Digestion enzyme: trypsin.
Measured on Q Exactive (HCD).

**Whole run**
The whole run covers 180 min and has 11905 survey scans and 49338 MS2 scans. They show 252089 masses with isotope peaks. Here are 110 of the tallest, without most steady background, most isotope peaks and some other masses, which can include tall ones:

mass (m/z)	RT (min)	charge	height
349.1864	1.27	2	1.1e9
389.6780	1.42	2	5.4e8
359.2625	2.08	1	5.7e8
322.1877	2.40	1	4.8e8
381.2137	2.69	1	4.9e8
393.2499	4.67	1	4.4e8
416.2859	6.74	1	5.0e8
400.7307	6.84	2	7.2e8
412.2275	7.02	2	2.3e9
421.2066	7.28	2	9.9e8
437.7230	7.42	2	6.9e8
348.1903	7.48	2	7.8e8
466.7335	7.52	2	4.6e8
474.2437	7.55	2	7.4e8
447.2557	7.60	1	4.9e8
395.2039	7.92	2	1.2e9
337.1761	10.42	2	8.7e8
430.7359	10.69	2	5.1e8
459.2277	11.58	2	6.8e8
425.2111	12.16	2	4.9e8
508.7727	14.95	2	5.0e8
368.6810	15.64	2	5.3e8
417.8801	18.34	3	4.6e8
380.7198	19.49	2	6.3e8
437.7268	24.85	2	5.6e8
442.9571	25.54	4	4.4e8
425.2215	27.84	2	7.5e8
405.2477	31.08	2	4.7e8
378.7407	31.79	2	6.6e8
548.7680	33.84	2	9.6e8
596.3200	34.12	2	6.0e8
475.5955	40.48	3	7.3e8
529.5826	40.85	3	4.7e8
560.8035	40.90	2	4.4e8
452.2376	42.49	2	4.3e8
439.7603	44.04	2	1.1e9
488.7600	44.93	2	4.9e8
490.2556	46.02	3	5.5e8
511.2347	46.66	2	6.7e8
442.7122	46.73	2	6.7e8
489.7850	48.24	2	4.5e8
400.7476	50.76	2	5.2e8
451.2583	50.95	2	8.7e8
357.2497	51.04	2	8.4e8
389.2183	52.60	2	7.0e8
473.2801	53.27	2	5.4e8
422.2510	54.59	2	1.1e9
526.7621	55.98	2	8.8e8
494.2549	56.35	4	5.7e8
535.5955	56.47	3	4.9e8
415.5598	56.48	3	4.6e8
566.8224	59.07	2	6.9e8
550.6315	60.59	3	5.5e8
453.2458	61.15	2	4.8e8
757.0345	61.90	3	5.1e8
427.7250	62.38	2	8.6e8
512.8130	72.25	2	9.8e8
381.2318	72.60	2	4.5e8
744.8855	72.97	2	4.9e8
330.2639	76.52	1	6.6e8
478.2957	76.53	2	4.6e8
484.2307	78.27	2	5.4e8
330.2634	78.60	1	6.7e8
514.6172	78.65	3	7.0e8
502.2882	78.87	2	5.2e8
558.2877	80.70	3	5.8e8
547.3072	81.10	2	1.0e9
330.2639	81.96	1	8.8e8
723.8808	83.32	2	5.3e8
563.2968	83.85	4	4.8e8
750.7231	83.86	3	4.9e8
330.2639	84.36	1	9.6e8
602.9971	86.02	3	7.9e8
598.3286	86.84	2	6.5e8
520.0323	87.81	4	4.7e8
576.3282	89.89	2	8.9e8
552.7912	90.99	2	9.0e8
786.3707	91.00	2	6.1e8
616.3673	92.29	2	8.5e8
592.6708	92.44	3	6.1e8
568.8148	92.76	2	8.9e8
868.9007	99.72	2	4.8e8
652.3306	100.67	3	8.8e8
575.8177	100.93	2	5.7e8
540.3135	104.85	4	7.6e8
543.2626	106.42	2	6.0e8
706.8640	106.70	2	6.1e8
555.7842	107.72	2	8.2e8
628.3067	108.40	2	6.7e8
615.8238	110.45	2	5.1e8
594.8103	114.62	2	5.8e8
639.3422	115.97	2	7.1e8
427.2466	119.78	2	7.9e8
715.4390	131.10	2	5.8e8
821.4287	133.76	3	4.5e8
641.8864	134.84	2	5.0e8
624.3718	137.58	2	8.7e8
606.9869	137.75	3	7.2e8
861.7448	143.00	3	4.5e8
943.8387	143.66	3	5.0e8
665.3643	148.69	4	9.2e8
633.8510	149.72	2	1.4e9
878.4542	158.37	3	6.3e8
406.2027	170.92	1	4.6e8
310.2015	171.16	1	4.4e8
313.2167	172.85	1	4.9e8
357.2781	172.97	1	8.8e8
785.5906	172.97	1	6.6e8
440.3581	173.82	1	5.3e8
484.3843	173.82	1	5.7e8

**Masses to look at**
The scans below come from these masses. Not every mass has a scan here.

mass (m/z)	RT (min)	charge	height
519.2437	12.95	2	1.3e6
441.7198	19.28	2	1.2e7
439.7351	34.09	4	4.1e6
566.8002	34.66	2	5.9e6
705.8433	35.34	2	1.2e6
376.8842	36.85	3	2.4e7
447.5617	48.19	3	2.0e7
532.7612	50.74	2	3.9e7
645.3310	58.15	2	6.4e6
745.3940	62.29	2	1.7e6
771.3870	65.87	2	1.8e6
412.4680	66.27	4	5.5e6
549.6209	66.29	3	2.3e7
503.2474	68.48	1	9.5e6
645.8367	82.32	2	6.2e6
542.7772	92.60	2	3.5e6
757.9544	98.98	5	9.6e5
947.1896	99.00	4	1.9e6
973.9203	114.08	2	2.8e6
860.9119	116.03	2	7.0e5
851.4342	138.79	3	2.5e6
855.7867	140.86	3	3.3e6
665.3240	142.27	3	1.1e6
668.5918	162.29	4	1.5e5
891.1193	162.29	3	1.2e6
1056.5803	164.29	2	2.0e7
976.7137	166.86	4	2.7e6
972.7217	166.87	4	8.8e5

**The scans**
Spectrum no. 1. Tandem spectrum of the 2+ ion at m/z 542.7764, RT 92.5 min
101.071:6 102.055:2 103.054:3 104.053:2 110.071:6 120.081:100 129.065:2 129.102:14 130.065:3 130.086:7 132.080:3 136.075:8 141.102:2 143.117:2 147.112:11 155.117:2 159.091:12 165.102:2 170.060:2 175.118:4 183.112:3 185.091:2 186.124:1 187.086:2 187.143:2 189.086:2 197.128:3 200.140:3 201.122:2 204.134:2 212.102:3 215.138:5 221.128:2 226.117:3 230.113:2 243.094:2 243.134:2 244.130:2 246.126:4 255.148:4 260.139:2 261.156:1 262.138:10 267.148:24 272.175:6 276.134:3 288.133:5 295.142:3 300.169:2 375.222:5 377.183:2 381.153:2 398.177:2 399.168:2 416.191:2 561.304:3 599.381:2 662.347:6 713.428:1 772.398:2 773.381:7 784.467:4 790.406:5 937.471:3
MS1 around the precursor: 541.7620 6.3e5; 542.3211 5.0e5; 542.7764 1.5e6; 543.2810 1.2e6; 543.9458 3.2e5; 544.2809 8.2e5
Assignment: FFQTWIDK
Estimated probability: 99%
Peaks accounted for:
147.112 y1
262.138 y2
375.222 y3
561.304 y4
662.347 y5
790.406 y6
937.471 y7
295.142 b2
129.102 y1-H2O
130.086 y1-NH3
244.130 y2-H2O
772.398 y6-H2O
773.381 y6-NH3
267.148 a2
212.102 internal QT-H2O
230.113 internal QT
260.139 internal TW-CO
272.175 internal WI-CO
276.134 internal FQ
288.133 internal TW
300.169 internal WI
377.183 internal FQT
398.177 internal QTW-H2O
416.191 internal QTW
101.071 immonium Q
120.081 immonium F
159.091 immonium W

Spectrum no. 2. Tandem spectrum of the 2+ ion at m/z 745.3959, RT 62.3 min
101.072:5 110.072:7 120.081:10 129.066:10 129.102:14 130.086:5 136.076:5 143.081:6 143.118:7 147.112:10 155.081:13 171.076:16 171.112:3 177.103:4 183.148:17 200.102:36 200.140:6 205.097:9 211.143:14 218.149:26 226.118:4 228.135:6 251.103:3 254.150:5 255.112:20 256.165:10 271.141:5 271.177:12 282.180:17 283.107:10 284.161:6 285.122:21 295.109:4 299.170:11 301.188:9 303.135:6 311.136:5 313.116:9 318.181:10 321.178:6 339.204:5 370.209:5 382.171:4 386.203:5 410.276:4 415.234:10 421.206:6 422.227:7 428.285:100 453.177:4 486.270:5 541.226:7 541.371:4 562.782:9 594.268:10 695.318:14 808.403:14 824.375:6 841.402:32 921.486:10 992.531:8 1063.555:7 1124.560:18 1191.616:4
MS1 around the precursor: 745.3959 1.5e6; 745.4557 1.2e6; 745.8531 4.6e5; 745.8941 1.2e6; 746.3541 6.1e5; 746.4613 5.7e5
Assignment: GAAVQAAILTGDTSSK
Estimated probability: 99%
Peaks accounted for:
147.112 y1
321.178 y3
422.227 y4
594.268 y6
695.318 y7
808.403 y8
921.486 y9
992.531 y10
1063.555 y11
1191.616 y12
129.066 b2
200.102 b3
299.170 b4
129.102 y1-H2O
130.086 y1-NH3
101.072 a2
271.177 a4
256.165 internal AAI
271.141 internal QAA
370.209 internal AAVQ

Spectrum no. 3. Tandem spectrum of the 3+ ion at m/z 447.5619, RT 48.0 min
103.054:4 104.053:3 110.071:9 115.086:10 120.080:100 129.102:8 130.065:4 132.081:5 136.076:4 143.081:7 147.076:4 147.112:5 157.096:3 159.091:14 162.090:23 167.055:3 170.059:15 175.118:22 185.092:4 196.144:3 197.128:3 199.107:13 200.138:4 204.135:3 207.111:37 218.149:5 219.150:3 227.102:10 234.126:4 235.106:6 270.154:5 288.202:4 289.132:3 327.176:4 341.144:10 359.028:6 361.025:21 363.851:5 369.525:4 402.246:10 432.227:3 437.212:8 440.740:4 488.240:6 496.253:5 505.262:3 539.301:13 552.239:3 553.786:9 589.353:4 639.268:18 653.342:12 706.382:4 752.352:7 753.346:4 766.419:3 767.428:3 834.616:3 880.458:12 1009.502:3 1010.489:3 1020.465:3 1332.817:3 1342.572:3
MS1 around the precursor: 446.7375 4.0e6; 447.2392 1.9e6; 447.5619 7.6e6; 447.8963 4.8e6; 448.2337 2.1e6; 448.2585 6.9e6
Assignment: FSPENLNHNIR
Estimated probability: 99%
Peaks accounted for:
175.118 y1
288.202 y2
402.246 y3
539.301 y4
270.154 y4 2+
653.342 y5
327.176 y5 2+
766.419 y6
880.458 y7
440.740 y7 2+
1009.502 y8
505.262 y8 2+
553.786 y9 2+
369.525 y9 3+
235.106 b2
432.227 y7-NH3 2+
496.253 y8-H2O 2+
207.111 a2
157.096 internal SP-CO
185.092 internal SP
199.107 internal PE-CO
227.102 internal PE
341.144 internal PEN
110.071 immonium H
120.080 immonium F

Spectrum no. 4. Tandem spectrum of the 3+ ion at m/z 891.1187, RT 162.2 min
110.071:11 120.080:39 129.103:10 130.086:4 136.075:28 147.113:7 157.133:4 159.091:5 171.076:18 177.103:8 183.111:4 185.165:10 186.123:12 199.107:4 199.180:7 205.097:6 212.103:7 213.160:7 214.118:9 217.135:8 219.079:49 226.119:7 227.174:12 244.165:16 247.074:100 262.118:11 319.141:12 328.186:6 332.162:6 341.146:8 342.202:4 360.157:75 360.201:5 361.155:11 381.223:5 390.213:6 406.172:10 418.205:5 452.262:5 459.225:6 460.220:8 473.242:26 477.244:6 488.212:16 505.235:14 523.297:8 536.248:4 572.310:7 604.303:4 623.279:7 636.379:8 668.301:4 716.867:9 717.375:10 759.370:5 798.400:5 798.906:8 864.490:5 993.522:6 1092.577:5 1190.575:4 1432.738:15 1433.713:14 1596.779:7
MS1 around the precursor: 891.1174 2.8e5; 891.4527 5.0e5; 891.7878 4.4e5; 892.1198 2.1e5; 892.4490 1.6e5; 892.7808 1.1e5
Assignment: DMILVSGFNVYPNEVEEVLAAHPK
Estimated probability: 99%
Peaks accounted for:
147.113 y1
244.165 y2
381.223 y3
452.262 y4
523.297 y5
636.379 y6
864.490 y8
993.522 y9
1432.738 y13
716.867 y13 2+
798.400 y14 2+
247.074 b2
360.157 b3
473.242 b4
572.310 b5
129.103 y1-H2O
130.086 y1-NH3
219.079 a2
332.162 a3
177.103 internal GF-CO
185.165 internal LV-CO
186.123 internal NV-CO
199.180 internal IL-CO
205.097 internal GF
212.103 internal PN
213.160 internal LV
214.118 internal NV
227.174 internal IL
262.118 internal FN
319.141 internal GFN
341.146 internal PNE
342.202 internal EVL
406.172 internal SGFN
418.205 internal GFNV
110.071 immonium H
120.080 immonium F
136.075 immonium Y
717.375 y13 2+ isotope
798.906 y14 2+ isotope

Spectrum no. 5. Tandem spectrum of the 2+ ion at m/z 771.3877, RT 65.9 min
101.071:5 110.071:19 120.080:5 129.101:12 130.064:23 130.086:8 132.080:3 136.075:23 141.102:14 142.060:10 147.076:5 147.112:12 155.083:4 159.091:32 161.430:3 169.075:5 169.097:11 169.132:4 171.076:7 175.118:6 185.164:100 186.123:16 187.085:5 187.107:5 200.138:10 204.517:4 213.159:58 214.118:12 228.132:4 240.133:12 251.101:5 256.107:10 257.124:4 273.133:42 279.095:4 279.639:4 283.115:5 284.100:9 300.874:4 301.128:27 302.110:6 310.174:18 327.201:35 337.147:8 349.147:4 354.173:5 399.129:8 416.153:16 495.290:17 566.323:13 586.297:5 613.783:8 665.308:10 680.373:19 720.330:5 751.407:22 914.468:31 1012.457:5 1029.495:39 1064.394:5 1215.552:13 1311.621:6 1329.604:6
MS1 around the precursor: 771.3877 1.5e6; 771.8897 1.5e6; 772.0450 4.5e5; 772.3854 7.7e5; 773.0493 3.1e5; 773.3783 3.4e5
Assignment: LVNWDYANAK[+57.0215]YK
Estimated probability: 75%
Other possibilities: another sequence or form (25%)
Peaks accounted for:
147.112 y1
310.174 y2
495.290 y3
566.323 y4
680.373 y5
751.407 y6
914.468 y7
1029.495 y8
1329.604 y10
665.308 y10 2+
213.159 b2
327.201 b3
129.101 y1-H2O
130.086 y1-NH3
1012.457 y8-NH3
185.164 a2
186.123 internal VN-CO
214.118 internal VN
251.101 internal DY-CO
257.124 internal ANA
273.133 internal NW-CO
279.095 internal DY
301.128 internal NW
302.110 internal WD
349.147 internal YAN
416.153 internal NWD
136.075 immonium Y
159.091 immonium W

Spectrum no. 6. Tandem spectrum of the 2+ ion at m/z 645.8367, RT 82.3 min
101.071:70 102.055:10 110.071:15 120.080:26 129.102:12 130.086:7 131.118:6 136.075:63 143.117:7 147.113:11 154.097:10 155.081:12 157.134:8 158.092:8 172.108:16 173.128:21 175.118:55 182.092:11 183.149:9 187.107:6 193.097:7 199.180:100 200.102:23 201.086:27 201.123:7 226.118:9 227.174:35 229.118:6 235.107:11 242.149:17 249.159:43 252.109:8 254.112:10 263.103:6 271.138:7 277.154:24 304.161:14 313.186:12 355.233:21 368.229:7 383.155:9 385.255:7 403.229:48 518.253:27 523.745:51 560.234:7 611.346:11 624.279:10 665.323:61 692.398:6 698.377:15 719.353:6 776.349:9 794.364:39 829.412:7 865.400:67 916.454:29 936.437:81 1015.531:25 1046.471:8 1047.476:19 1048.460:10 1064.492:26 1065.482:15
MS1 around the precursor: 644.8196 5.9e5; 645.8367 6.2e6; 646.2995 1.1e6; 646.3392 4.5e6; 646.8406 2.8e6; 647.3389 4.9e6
Assignment: LLQAAEFDVER
Estimated probability: 99%
Peaks accounted for:
175.118 y1
304.161 y2
403.229 y3
518.253 y4
665.323 y5
794.364 y6
865.400 y7
936.437 y8
1064.492 y9
227.174 b2
355.233 b3
158.092 y1-NH3
776.349 y6-H2O
1047.476 y9-NH3
523.745 y9-H2O 2+
199.180 a2
172.108 internal QA-CO
200.102 internal QA
201.086 internal AE
201.123 internal VE-CO
229.118 internal VE
235.107 internal FD-CO
242.149 internal LQ
263.103 internal FD
271.138 internal QAA
313.186 internal LQA
101.071 immonium Q
102.055 immonium E
120.080 immonium F

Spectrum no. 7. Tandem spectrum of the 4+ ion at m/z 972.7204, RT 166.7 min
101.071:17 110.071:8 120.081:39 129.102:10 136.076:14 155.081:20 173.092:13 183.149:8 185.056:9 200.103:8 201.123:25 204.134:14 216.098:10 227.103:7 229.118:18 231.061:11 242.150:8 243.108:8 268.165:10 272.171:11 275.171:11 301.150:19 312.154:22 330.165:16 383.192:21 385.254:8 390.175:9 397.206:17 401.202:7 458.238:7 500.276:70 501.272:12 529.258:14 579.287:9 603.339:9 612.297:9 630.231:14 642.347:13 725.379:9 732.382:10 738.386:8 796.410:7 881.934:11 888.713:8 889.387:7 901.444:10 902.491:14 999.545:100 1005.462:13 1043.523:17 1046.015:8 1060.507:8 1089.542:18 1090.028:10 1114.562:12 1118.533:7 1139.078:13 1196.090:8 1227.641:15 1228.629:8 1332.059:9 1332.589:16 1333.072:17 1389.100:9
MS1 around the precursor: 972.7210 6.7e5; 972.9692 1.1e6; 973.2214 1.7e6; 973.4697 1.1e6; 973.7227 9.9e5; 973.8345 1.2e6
Assignment: DDEGNVIDQSPEGQPLAYLHGYQNIIPGLESQLAGK and a sodium ion in place of a proton (+21.982 Da), position not fixed by the fragments
Estimated probability: 40%
Other possibilities: another sequence or form (60%)
Peaks accounted for:
204.134 y2
275.171 y3
603.339 y6
732.382 y7
902.491 y9
999.545 y10
500.276 y10 2+
231.061 b2
630.231 b6
1332.059 b24 2+
129.102 y1-H2O
242.150 internal LAG
268.165 internal IPG
312.154 internal LES-H2O
330.165 internal LES
397.206 internal PGLE
612.297 internal PGLESQ
101.071 immonium Q
110.071 immonium H
136.076 immonium Y

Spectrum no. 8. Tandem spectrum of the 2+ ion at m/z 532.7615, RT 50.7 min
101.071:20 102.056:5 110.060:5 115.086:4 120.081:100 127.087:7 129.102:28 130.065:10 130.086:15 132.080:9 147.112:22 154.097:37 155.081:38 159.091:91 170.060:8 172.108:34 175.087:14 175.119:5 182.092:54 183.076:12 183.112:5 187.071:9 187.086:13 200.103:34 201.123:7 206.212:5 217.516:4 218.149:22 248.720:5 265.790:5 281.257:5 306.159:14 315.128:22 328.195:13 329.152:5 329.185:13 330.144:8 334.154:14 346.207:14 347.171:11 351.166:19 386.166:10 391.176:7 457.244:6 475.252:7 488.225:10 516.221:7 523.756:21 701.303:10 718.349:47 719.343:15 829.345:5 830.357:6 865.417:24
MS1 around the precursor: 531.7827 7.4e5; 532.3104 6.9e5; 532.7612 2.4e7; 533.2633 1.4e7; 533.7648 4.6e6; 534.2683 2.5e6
Assignment: QAFWGEQAK
Estimated probability: 95%
Peaks accounted for:
147.112 y1
218.149 y2
346.207 y3
475.252 y4
718.349 y6
865.417 y7
200.103 b2
347.171 b3
129.102 y1-H2O
130.086 y1-NH3
201.123 y2-NH3
328.195 y3-H2O
329.185 y3-NH3
457.244 y4-H2O
351.166 y6-NH3 2+
182.092 b2-H2O
183.076 b2-NH3
330.144 b3-NH3
516.221 b4-NH3
701.303 b6-H2O
101.071 a1
172.108 a2
523.756 precursor-H2O 2+
187.071 internal GE
306.159 internal FW-CO
315.128 internal GEQ
334.154 internal FW
386.166 internal GEQA
391.176 internal FWG
102.056 immonium E
120.081 immonium F
159.091 immonium W

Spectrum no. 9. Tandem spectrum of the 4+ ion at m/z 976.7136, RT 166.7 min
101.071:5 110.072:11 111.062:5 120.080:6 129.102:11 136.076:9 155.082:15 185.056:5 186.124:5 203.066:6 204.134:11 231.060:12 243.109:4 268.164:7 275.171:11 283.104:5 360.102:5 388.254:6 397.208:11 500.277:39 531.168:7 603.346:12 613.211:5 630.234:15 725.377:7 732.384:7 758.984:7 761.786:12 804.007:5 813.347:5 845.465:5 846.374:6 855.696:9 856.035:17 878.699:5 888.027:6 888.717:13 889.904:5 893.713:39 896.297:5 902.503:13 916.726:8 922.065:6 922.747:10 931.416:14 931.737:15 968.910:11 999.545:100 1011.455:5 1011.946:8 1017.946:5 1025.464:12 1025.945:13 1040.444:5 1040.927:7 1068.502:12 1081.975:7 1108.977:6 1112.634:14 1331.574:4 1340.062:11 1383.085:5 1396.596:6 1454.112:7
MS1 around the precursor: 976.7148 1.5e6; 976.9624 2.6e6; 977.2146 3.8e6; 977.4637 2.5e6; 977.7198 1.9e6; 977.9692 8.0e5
Assignment: DDEGNVIDQSPEGQPLAYLHGYQNIIPGLESQLAGK with a calcium ion in place of two protons (+37.947 Da) (unlocalised)
Estimated probability: 40%
Other possibilities: another sequence or form (60%)
Peaks accounted for:
204.134 y2
275.171 y3
388.254 y4
603.346 y6
732.384 y7
845.465 y8
902.503 y9
999.545 y10
500.277 y10 2+
1112.634 y11
231.060 b2
360.102 b3
531.168 b5
630.234 b6
896.297 b8
1108.977 b20 2+
1340.062 b24 2+
1396.596 b25 2+
129.102 y1-H2O
186.124 y2-H2O
613.211 b6-NH3
203.066 a2
155.082 internal PG
243.109 internal QN
268.164 internal IPG
397.208 internal PGLE
101.071 immonium Q
110.072 immonium H
136.076 immonium Y

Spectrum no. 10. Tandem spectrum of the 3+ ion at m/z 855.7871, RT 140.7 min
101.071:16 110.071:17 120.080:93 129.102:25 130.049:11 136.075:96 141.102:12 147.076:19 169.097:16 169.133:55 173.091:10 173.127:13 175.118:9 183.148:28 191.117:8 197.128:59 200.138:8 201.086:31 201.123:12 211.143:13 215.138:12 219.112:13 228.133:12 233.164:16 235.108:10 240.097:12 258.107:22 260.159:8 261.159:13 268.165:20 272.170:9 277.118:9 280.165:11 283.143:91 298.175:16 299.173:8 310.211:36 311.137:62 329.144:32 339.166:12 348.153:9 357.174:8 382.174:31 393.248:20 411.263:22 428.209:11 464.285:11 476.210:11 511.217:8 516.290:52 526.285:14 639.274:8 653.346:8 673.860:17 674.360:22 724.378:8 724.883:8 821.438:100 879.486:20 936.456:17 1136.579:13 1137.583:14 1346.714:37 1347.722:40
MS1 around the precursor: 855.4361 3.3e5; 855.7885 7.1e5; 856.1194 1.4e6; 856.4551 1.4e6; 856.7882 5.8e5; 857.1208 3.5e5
Assignment: YFAEQVAPVLTPISIDPAHPFPR
Estimated probability: 99%
Peaks accounted for:
175.118 y1
272.170 y2
516.290 y4
653.346 y5
724.378 y6
821.438 y7
936.456 y8
1136.579 y10
1346.714 y12
673.860 y12 2+
311.137 b2
382.174 b3
511.217 b4
639.274 b5
283.143 a2
141.102 internal AP-CO
169.097 internal AP
169.133 internal PV-CO
173.091 internal AE-CO
173.127 internal IS-CO
183.148 internal PI-CO
191.117 internal FA-CO
197.128 internal PV
200.138 internal QV-CO
201.086 internal AE
201.123 internal IS
211.143 internal PI
215.138 internal LT
219.112 internal FA
228.133 internal QV
240.097 internal EQ-H2O
258.107 internal EQ
268.165 internal VAP
280.165 internal PIS-H2O
298.175 internal PIS
310.211 internal PVL
329.144 internal AEQ
339.166 internal EQV-H2O
348.153 internal FAE
357.174 internal EQV
428.209 internal AEQV
476.210 internal FAEQ
526.285 internal PISID
101.071 immonium Q
110.071 immonium H
120.080 immonium F
136.075 immonium Y
674.360 y12 2+ isotope
1137.583 y10 isotope
1347.722 y12 isotope

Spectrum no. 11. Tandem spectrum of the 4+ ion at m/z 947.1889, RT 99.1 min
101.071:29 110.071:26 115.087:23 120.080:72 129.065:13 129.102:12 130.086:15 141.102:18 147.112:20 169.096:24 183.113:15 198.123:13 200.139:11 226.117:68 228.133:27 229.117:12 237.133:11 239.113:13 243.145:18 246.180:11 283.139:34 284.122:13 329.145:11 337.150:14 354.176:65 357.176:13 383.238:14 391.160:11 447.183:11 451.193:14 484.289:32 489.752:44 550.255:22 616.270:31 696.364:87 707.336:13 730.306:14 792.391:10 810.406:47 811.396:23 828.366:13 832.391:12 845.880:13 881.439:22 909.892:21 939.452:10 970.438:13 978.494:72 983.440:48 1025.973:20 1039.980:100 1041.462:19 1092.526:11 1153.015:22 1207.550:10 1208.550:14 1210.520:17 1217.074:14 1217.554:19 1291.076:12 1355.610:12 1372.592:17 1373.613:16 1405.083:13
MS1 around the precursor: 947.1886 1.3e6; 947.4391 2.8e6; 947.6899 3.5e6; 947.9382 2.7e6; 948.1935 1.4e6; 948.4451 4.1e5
Assignment: GAVEAAQEIHDNHPGEYFLPQQFDNPANPDTHVK
Estimated probability: 99%
Peaks accounted for:
147.112 y1
246.180 y2
383.238 y3
484.289 y4
696.364 y6
810.406 y7
881.439 y8
978.494 y9
489.752 y9 2+
1092.526 y10
1207.550 y11
129.065 b2
228.133 b3
357.176 b4
828.366 b16 2+
909.892 b17 2+
983.440 b18 2+
1039.980 b19 2+
129.102 y1-H2O
130.086 y1-NH3
792.391 y7-H2O
845.880 y15-NH3 2+
1217.554 b12-H2O
1355.610 b13-NH3
101.071 a2
200.139 a3
141.102 internal PA-CO
169.096 internal PA
198.123 internal PQ-CO
226.117 internal PQ
229.117 internal VE
237.133 internal HV
239.113 internal TH
283.139 internal NPA
284.122 internal PGE
329.145 internal AQE
354.176 internal PQQ
391.160 internal QFD
447.183 internal PGEY
451.193 internal PDTH
550.255 internal PDTHV
616.270 internal PQQFD
707.336 internal PGEYFL
110.071 immonium H
120.080 immonium F
1208.550 y11 isotope

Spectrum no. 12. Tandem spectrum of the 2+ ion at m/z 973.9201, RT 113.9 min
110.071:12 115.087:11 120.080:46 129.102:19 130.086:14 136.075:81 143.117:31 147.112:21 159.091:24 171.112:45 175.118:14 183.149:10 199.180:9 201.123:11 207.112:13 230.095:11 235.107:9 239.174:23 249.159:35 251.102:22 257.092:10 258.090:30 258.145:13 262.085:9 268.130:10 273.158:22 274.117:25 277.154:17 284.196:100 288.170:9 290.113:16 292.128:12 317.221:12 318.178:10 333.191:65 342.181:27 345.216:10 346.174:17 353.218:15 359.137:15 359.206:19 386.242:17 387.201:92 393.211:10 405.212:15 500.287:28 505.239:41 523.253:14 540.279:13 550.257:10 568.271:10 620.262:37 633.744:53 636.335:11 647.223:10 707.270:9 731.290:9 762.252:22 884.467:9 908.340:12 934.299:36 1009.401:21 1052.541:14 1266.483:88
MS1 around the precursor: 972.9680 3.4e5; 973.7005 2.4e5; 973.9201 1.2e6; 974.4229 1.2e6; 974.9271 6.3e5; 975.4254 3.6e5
Assignment: GLIYSFPC[+57.0215]TC[+57.0215]QN[+0.9840]GDWK
Estimated probability: 99%
Peaks accounted for:
147.112 y1
333.191 y2
505.239 y4
620.262 y5
1009.401 y8
1266.483 y10
633.744 y10 2+
171.112 b2
284.196 b3
129.102 y1-H2O
130.086 y1-NH3
731.290 y6-NH3
143.117 a2
207.112 internal SF-CO
230.095 internal PC[+57.0215]-CO
235.107 internal SF
249.159 internal IY-CO
251.102 internal YS
258.090 internal PC[+57.0215]
262.085 internal C[+57.0215]T
277.154 internal IY
359.137 internal PC[+57.0215]T
647.223 internal PC[+57.0215]TC[+57.0215]Q
762.252 internal PC[+57.0215]TC[+57.0215]QN[+0.9840]
120.080 immonium F
136.075 immonium Y
159.091 immonium W

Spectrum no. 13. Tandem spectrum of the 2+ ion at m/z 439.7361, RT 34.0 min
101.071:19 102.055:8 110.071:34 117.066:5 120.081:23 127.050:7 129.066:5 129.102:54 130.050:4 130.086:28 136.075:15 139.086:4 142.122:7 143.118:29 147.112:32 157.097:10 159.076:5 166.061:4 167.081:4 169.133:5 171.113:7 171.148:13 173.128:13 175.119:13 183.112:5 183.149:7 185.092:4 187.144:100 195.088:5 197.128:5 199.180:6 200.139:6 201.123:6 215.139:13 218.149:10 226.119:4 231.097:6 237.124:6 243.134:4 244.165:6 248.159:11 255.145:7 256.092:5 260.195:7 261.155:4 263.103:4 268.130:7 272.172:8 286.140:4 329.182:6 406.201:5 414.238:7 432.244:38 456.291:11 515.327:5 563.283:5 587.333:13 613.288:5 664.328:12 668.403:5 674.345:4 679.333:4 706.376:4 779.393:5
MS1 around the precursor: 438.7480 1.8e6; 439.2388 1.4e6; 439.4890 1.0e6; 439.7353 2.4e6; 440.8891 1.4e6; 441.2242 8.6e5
Assignment: TITMPSTK
Estimated probability: 90%
Peaks accounted for:
147.112 y1
248.159 y2
432.244 y4
563.283 y5
664.328 y6
215.139 b2
129.102 y1-H2O
130.086 y1-NH3
414.238 y4-H2O
197.128 b2-H2O
187.144 a2
268.130 internal PST-H2O
286.140 internal PST

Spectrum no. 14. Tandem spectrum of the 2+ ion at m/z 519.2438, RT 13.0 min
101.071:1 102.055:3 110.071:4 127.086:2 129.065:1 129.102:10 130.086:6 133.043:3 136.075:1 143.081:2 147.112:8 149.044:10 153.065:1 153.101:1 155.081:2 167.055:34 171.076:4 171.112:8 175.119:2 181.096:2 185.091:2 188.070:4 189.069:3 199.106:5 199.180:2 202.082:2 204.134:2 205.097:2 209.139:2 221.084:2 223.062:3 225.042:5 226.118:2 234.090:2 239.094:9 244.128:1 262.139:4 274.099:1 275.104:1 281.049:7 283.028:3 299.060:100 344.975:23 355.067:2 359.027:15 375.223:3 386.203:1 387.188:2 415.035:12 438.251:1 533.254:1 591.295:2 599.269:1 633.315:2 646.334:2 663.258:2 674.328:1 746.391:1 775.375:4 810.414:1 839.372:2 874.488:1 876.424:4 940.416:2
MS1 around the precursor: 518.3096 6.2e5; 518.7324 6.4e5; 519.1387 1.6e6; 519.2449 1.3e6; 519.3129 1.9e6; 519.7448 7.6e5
Assignment: PTTM[+15.9949]TDIDK
Estimated probability: 90%
Peaks accounted for:
147.112 y1
262.139 y2
375.223 y3
591.295 y5
839.372 y7
940.416 y8
199.106 b2
663.258 b6
129.102 y1-H2O
130.086 y1-NH3
244.128 y2-H2O
674.328 y6-CH4SO
775.375 y7-CH4SO
876.424 y8-CH4SO
181.096 b2-H2O
171.112 a2

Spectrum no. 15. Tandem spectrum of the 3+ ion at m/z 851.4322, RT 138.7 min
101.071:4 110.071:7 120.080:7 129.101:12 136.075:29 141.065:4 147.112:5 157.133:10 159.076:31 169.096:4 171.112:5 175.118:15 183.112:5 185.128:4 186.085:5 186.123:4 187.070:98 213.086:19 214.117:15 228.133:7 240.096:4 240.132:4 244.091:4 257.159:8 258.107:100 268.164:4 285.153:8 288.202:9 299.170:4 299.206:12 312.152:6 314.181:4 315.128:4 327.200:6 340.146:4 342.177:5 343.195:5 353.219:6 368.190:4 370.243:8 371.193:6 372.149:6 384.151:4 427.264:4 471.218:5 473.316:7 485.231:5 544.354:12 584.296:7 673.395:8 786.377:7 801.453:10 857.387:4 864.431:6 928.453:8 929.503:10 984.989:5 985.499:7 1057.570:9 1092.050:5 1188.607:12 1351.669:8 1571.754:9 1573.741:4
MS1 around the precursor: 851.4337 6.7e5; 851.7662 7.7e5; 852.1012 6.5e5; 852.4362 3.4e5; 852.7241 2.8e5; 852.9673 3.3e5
Assignment: DAAIGGVLGAGVGYYMQQQEAK[+57.0215]LR
Estimated probability: 90%
Peaks accounted for:
175.118 y1
288.202 y2
473.316 y3
544.354 y4
673.395 y5
801.453 y6
929.503 y7
1057.570 y8
1188.607 y9
1351.669 y10
1571.754 y12
786.377 y12 2+
864.431 y14 2+
928.453 y16 2+
984.989 y17 2+
187.070 b2
258.107 b3
371.193 b4
485.231 b6
584.296 b7
240.096 b3-H2O
159.076 a2
343.195 a4
157.133 internal AI-CO
171.112 internal IG
185.128 internal AI
186.085 internal GAG
214.117 internal GGV
228.133 internal IGG
257.159 internal AK[+57.0215]
285.153 internal GAGV
299.170 internal AIGG
299.206 internal K[+57.0215]L
327.200 internal IGGV
370.243 internal AK[+57.0215]L
384.151 internal GYY
101.071 immonium Q
136.075 immonium Y

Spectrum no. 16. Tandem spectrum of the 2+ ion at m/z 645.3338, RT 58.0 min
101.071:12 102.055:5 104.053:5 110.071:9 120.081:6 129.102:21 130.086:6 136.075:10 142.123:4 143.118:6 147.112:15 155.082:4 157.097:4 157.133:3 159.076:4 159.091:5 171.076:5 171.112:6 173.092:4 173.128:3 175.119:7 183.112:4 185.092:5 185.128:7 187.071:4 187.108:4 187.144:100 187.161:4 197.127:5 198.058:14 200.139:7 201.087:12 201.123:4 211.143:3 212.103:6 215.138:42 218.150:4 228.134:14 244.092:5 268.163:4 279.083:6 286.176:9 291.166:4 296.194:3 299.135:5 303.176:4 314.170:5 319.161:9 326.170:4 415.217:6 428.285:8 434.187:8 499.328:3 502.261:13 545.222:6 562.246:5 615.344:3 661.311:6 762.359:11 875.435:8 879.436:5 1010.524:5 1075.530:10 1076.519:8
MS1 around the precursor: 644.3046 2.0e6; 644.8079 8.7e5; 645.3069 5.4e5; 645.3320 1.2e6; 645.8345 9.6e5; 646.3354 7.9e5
Assignment: TLAELTVQDGDK
Estimated probability: 99%
Peaks accounted for:
147.112 y1
319.161 y3
434.187 y4
562.246 y5
661.311 y6
762.359 y7
875.435 y8
1075.530 y10
215.138 b2
286.176 b3
415.217 b4
129.102 y1-H2O
130.086 y1-NH3
545.222 y5-NH3
197.127 b2-H2O
268.163 b3-H2O
187.144 a2
157.133 internal LA-CO
173.092 internal AE-CO
173.128 internal TV-CO
183.112 internal TV-H2O
185.128 internal LA
200.139 internal VQ-CO
201.087 internal AE
201.123 internal TV
228.134 internal VQ
244.092 internal QD
314.170 internal LAE
101.071 immonium Q
102.055 immonium E

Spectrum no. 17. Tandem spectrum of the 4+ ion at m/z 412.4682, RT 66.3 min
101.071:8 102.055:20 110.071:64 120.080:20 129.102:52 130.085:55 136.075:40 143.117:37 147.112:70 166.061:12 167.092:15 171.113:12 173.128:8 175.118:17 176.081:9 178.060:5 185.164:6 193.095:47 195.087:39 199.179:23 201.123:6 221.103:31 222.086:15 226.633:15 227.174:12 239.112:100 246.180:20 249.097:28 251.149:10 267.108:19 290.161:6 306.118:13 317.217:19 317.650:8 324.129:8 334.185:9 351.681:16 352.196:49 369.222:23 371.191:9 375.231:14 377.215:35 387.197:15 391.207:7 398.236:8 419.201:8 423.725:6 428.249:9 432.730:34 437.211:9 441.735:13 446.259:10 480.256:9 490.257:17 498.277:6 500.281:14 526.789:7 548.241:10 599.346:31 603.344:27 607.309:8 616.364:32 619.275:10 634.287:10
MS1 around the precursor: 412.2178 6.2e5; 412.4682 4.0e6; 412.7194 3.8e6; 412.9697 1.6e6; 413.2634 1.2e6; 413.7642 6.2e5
Assignment: THLQDGIEHGIEAVK
Estimated probability: 99%
Peaks accounted for:
147.112 y1
246.180 y2
317.217 y3
446.259 y4
616.364 y6
377.215 y7 2+
441.735 y8 2+
498.277 y9 2+
526.789 y10 2+
239.112 b2
352.196 b3
480.256 b4
129.102 y1-H2O
130.085 y1-NH3
428.249 y4-H2O
432.730 y8-H2O 2+
221.103 b2-H2O
334.185 b3-H2O
634.287 b6-H2O
317.650 b6-H2O 2+
143.117 internal GI-CO
167.092 internal HG-CO
171.113 internal GI
195.087 internal HG
249.097 internal EH-H2O
251.149 internal HL
267.108 internal EH
306.118 internal EHG-H2O
324.129 internal EHG
371.191 internal GIEA
437.211 internal GIEH
101.071 immonium Q
102.055 immonium E
110.071 immonium H

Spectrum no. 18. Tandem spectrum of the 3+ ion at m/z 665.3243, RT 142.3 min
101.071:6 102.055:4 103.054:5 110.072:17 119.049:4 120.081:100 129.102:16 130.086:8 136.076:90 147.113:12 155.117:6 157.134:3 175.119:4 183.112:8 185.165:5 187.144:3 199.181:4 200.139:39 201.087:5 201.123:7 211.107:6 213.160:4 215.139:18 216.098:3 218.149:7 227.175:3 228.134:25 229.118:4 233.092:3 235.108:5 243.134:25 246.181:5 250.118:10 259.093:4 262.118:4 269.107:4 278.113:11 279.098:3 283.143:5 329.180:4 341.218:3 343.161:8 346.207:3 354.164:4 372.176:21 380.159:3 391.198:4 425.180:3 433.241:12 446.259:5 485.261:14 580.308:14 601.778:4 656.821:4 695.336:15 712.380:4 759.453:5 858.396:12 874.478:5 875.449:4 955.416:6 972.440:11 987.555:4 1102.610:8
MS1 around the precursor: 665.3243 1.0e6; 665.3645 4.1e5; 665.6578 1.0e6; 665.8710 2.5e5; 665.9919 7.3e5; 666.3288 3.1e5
Assignment: IEELINYFNYDFSQAK
Estimated probability: 99%
Peaks accounted for:
147.113 y1
218.149 y2
346.207 y3
433.241 y4
580.308 y5
695.336 y6
858.396 y7
972.440 y8
243.134 b2
372.176 b3
485.261 b4
712.380 b6
875.449 b7
129.102 y1-H2O
130.086 y1-NH3
200.139 y2-H2O
201.123 y2-NH3
329.180 y3-NH3
955.416 y8-NH3
354.164 b3-H2O
215.139 a2
199.181 internal LI-CO
216.098 internal SQ
227.175 internal LI
228.134 internal IN
235.108 internal FS
250.118 internal NY-CO
259.093 internal EE
262.118 internal FN
278.113 internal NY
279.098 internal YD
341.218 internal LIN
391.198 internal INY
425.180 internal NYF
101.071 immonium Q
102.055 immonium E
120.081 immonium F
136.076 immonium Y

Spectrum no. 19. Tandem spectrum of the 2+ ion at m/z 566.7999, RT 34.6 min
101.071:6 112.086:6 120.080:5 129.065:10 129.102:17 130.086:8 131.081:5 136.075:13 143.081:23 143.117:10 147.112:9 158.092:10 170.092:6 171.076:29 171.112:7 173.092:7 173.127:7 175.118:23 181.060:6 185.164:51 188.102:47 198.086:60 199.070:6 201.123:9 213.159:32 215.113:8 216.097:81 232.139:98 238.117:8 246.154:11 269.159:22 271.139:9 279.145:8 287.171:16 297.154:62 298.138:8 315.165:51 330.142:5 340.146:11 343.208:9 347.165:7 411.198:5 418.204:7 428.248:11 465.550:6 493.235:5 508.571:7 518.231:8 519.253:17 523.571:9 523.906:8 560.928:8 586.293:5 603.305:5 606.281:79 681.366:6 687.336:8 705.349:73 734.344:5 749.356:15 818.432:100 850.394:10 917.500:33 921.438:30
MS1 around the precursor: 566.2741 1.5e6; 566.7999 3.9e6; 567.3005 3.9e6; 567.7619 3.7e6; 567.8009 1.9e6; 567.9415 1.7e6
Assignment: NTVLVSTADGR
Estimated probability: 99%
Peaks accounted for:
175.118 y1
232.139 y2
347.165 y3
418.204 y4
519.253 y5
606.281 y6
705.349 y7
818.432 y8
917.500 y9
216.097 b2
315.165 b3
428.248 b4
158.092 y1-NH3
215.113 y2-NH3
330.142 y3-NH3
687.336 y7-H2O
198.086 b2-H2O
199.070 b2-NH3
297.154 b3-H2O
298.138 b3-NH3
188.102 a2
287.171 a3
173.092 internal TA
173.127 internal TV-CO
185.164 internal VL-CO
201.123 internal TV
213.159 internal VL
112.086 immonium R-NH3

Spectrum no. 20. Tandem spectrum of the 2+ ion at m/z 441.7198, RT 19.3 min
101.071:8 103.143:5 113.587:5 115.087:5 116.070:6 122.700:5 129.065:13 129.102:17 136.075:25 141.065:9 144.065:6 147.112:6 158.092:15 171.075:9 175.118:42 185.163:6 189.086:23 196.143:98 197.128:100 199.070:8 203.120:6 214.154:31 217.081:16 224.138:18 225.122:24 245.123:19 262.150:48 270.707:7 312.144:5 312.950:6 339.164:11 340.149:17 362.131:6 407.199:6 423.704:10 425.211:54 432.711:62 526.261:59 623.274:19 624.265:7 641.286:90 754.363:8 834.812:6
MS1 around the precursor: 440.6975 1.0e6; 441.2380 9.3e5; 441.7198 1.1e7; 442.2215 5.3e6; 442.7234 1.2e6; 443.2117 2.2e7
Assignment: QLDTYSR
Estimated probability: 99%
Peaks accounted for:
175.118 y1
262.150 y2
425.211 y3
526.261 y4
641.286 y5
754.363 y6
158.092 y1-NH3
245.123 y2-NH3
407.199 y3-H2O
623.274 y5-H2O
624.265 y5-NH3
312.144 y5-H2O 2+
224.138 b2-H2O
225.122 b2-NH3
339.164 b3-H2O
340.149 b3-NH3
101.071 a1
214.154 a2
432.711 precursor-H2O 2+
189.086 internal DT-CO
199.070 internal DT-H2O
217.081 internal DT
136.075 immonium Y

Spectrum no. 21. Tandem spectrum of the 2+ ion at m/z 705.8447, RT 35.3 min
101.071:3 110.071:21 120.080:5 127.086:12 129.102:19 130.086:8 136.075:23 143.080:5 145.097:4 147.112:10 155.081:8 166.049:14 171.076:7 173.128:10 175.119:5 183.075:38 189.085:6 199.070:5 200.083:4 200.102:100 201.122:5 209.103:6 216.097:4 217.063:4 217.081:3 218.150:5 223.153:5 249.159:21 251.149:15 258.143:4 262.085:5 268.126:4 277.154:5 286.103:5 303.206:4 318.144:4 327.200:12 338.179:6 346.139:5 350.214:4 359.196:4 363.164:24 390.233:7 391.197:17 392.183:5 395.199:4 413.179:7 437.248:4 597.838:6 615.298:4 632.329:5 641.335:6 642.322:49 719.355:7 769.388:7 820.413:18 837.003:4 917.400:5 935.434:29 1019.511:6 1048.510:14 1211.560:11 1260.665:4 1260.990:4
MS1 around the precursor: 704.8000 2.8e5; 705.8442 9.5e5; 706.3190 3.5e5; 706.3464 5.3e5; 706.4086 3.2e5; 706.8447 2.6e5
Assignment: AQYIDTSNQSGVK
Estimated probability: 99%
Peaks accounted for:
147.112 y1
303.206 y3
390.233 y4
632.329 y6
719.355 y7
820.413 y8
935.434 y9
1048.510 y10
200.102 b2
363.164 b3
129.102 y1-H2O
130.086 y1-NH3
615.298 y6-NH3
183.075 b2-NH3
346.139 b3-NH3
171.076 internal TS-H2O
189.085 internal TS
199.070 internal DT-H2O
216.097 internal QS
217.081 internal DT
249.159 internal YI-CO
277.154 internal YI
101.071 immonium Q
136.075 immonium Y

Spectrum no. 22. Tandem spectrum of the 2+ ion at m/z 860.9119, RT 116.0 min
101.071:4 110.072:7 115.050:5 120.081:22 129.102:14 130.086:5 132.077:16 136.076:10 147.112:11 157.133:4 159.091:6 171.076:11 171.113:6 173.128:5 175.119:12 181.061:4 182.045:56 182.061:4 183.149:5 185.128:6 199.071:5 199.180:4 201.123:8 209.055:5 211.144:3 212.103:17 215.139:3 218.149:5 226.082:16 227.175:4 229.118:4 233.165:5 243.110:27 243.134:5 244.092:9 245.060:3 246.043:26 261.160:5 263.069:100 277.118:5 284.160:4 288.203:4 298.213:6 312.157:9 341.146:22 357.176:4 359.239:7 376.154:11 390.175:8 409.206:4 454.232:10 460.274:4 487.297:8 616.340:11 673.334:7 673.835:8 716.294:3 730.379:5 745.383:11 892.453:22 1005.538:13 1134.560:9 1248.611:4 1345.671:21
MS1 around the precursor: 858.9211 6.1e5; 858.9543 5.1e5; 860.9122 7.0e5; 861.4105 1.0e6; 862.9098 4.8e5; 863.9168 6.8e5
Assignment: DM[+15.9949]LPNELFEEQALR
Estimated probability: 99%
Peaks accounted for:
175.119 y1
288.203 y2
359.239 y3
487.297 y4
616.340 y5
745.383 y6
892.453 y7
1005.538 y8
1248.611 y10
1345.671 y11
673.334 y11 2+
263.069 b2
376.154 b3
716.294 b6
199.071 b2-CH4SO
245.060 b2-H2O
312.157 b3-CH4SO
409.206 b4-CH4SO
341.146 internal PNE
357.176 internal NEL
454.232 internal LPNE
101.071 immonium Q
120.081 immonium F
673.835 y11 2+ isotope

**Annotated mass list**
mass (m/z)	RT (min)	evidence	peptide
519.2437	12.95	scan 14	PTTM[+15.9949]TDIDK
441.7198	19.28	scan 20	QLDTYSR
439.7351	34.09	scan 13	TITMPSTK
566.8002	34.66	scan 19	NTVLVSTADGR
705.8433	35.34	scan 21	AQYIDTSNQSGVK
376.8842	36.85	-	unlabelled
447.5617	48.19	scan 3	FSPENLNHNIR
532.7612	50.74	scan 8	QAFWGEQAK
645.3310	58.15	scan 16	TLAELTVQDGDK
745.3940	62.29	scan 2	GAAVQAAILTGDTSSK
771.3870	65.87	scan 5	LVNWDYANAK[+57.0215]YK (uncertain)
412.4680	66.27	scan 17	THLQDGIEHGIEAVK
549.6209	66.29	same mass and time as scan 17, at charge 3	THLQDGIEHGIEAVK
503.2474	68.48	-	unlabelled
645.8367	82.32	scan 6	LLQAAEFDVER
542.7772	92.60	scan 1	FFQTWIDK
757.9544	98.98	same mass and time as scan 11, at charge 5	GAVEAAQEIHDNHPGEYFLPQQFDNPANPDTHVK
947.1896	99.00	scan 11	GAVEAAQEIHDNHPGEYFLPQQFDNPANPDTHVK
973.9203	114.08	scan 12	GLIYSFPC[+57.0215]TC[+57.0215]QN[+0.9840]GDWK
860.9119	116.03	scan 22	DM[+15.9949]LPNELFEEQALR
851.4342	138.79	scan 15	DAAIGGVLGAGVGYYMQQQEAK[+57.0215]LR
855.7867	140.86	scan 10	YFAEQVAPVLTPISIDPAHPFPR
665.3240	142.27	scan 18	IEELINYFNYDFSQAK
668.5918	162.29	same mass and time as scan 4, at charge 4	DMILVSGFNVYPNEVEEVLAAHPK
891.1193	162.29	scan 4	DMILVSGFNVYPNEVEEVLAAHPK
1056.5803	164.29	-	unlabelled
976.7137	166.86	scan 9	DDEGNVIDQSPEGQPLAYLHGYQNIIPGLESQLAGK and a calcium ion in place of two protons (+37.947 Da), position not fixed by the fragments (only a guess)
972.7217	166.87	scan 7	DDEGNVIDQSPEGQPLAYLHGYQNIIPGLESQLAGK, carrying a sodium ion in place of a proton (+21.982 Da) at an undetermined site (only a guess)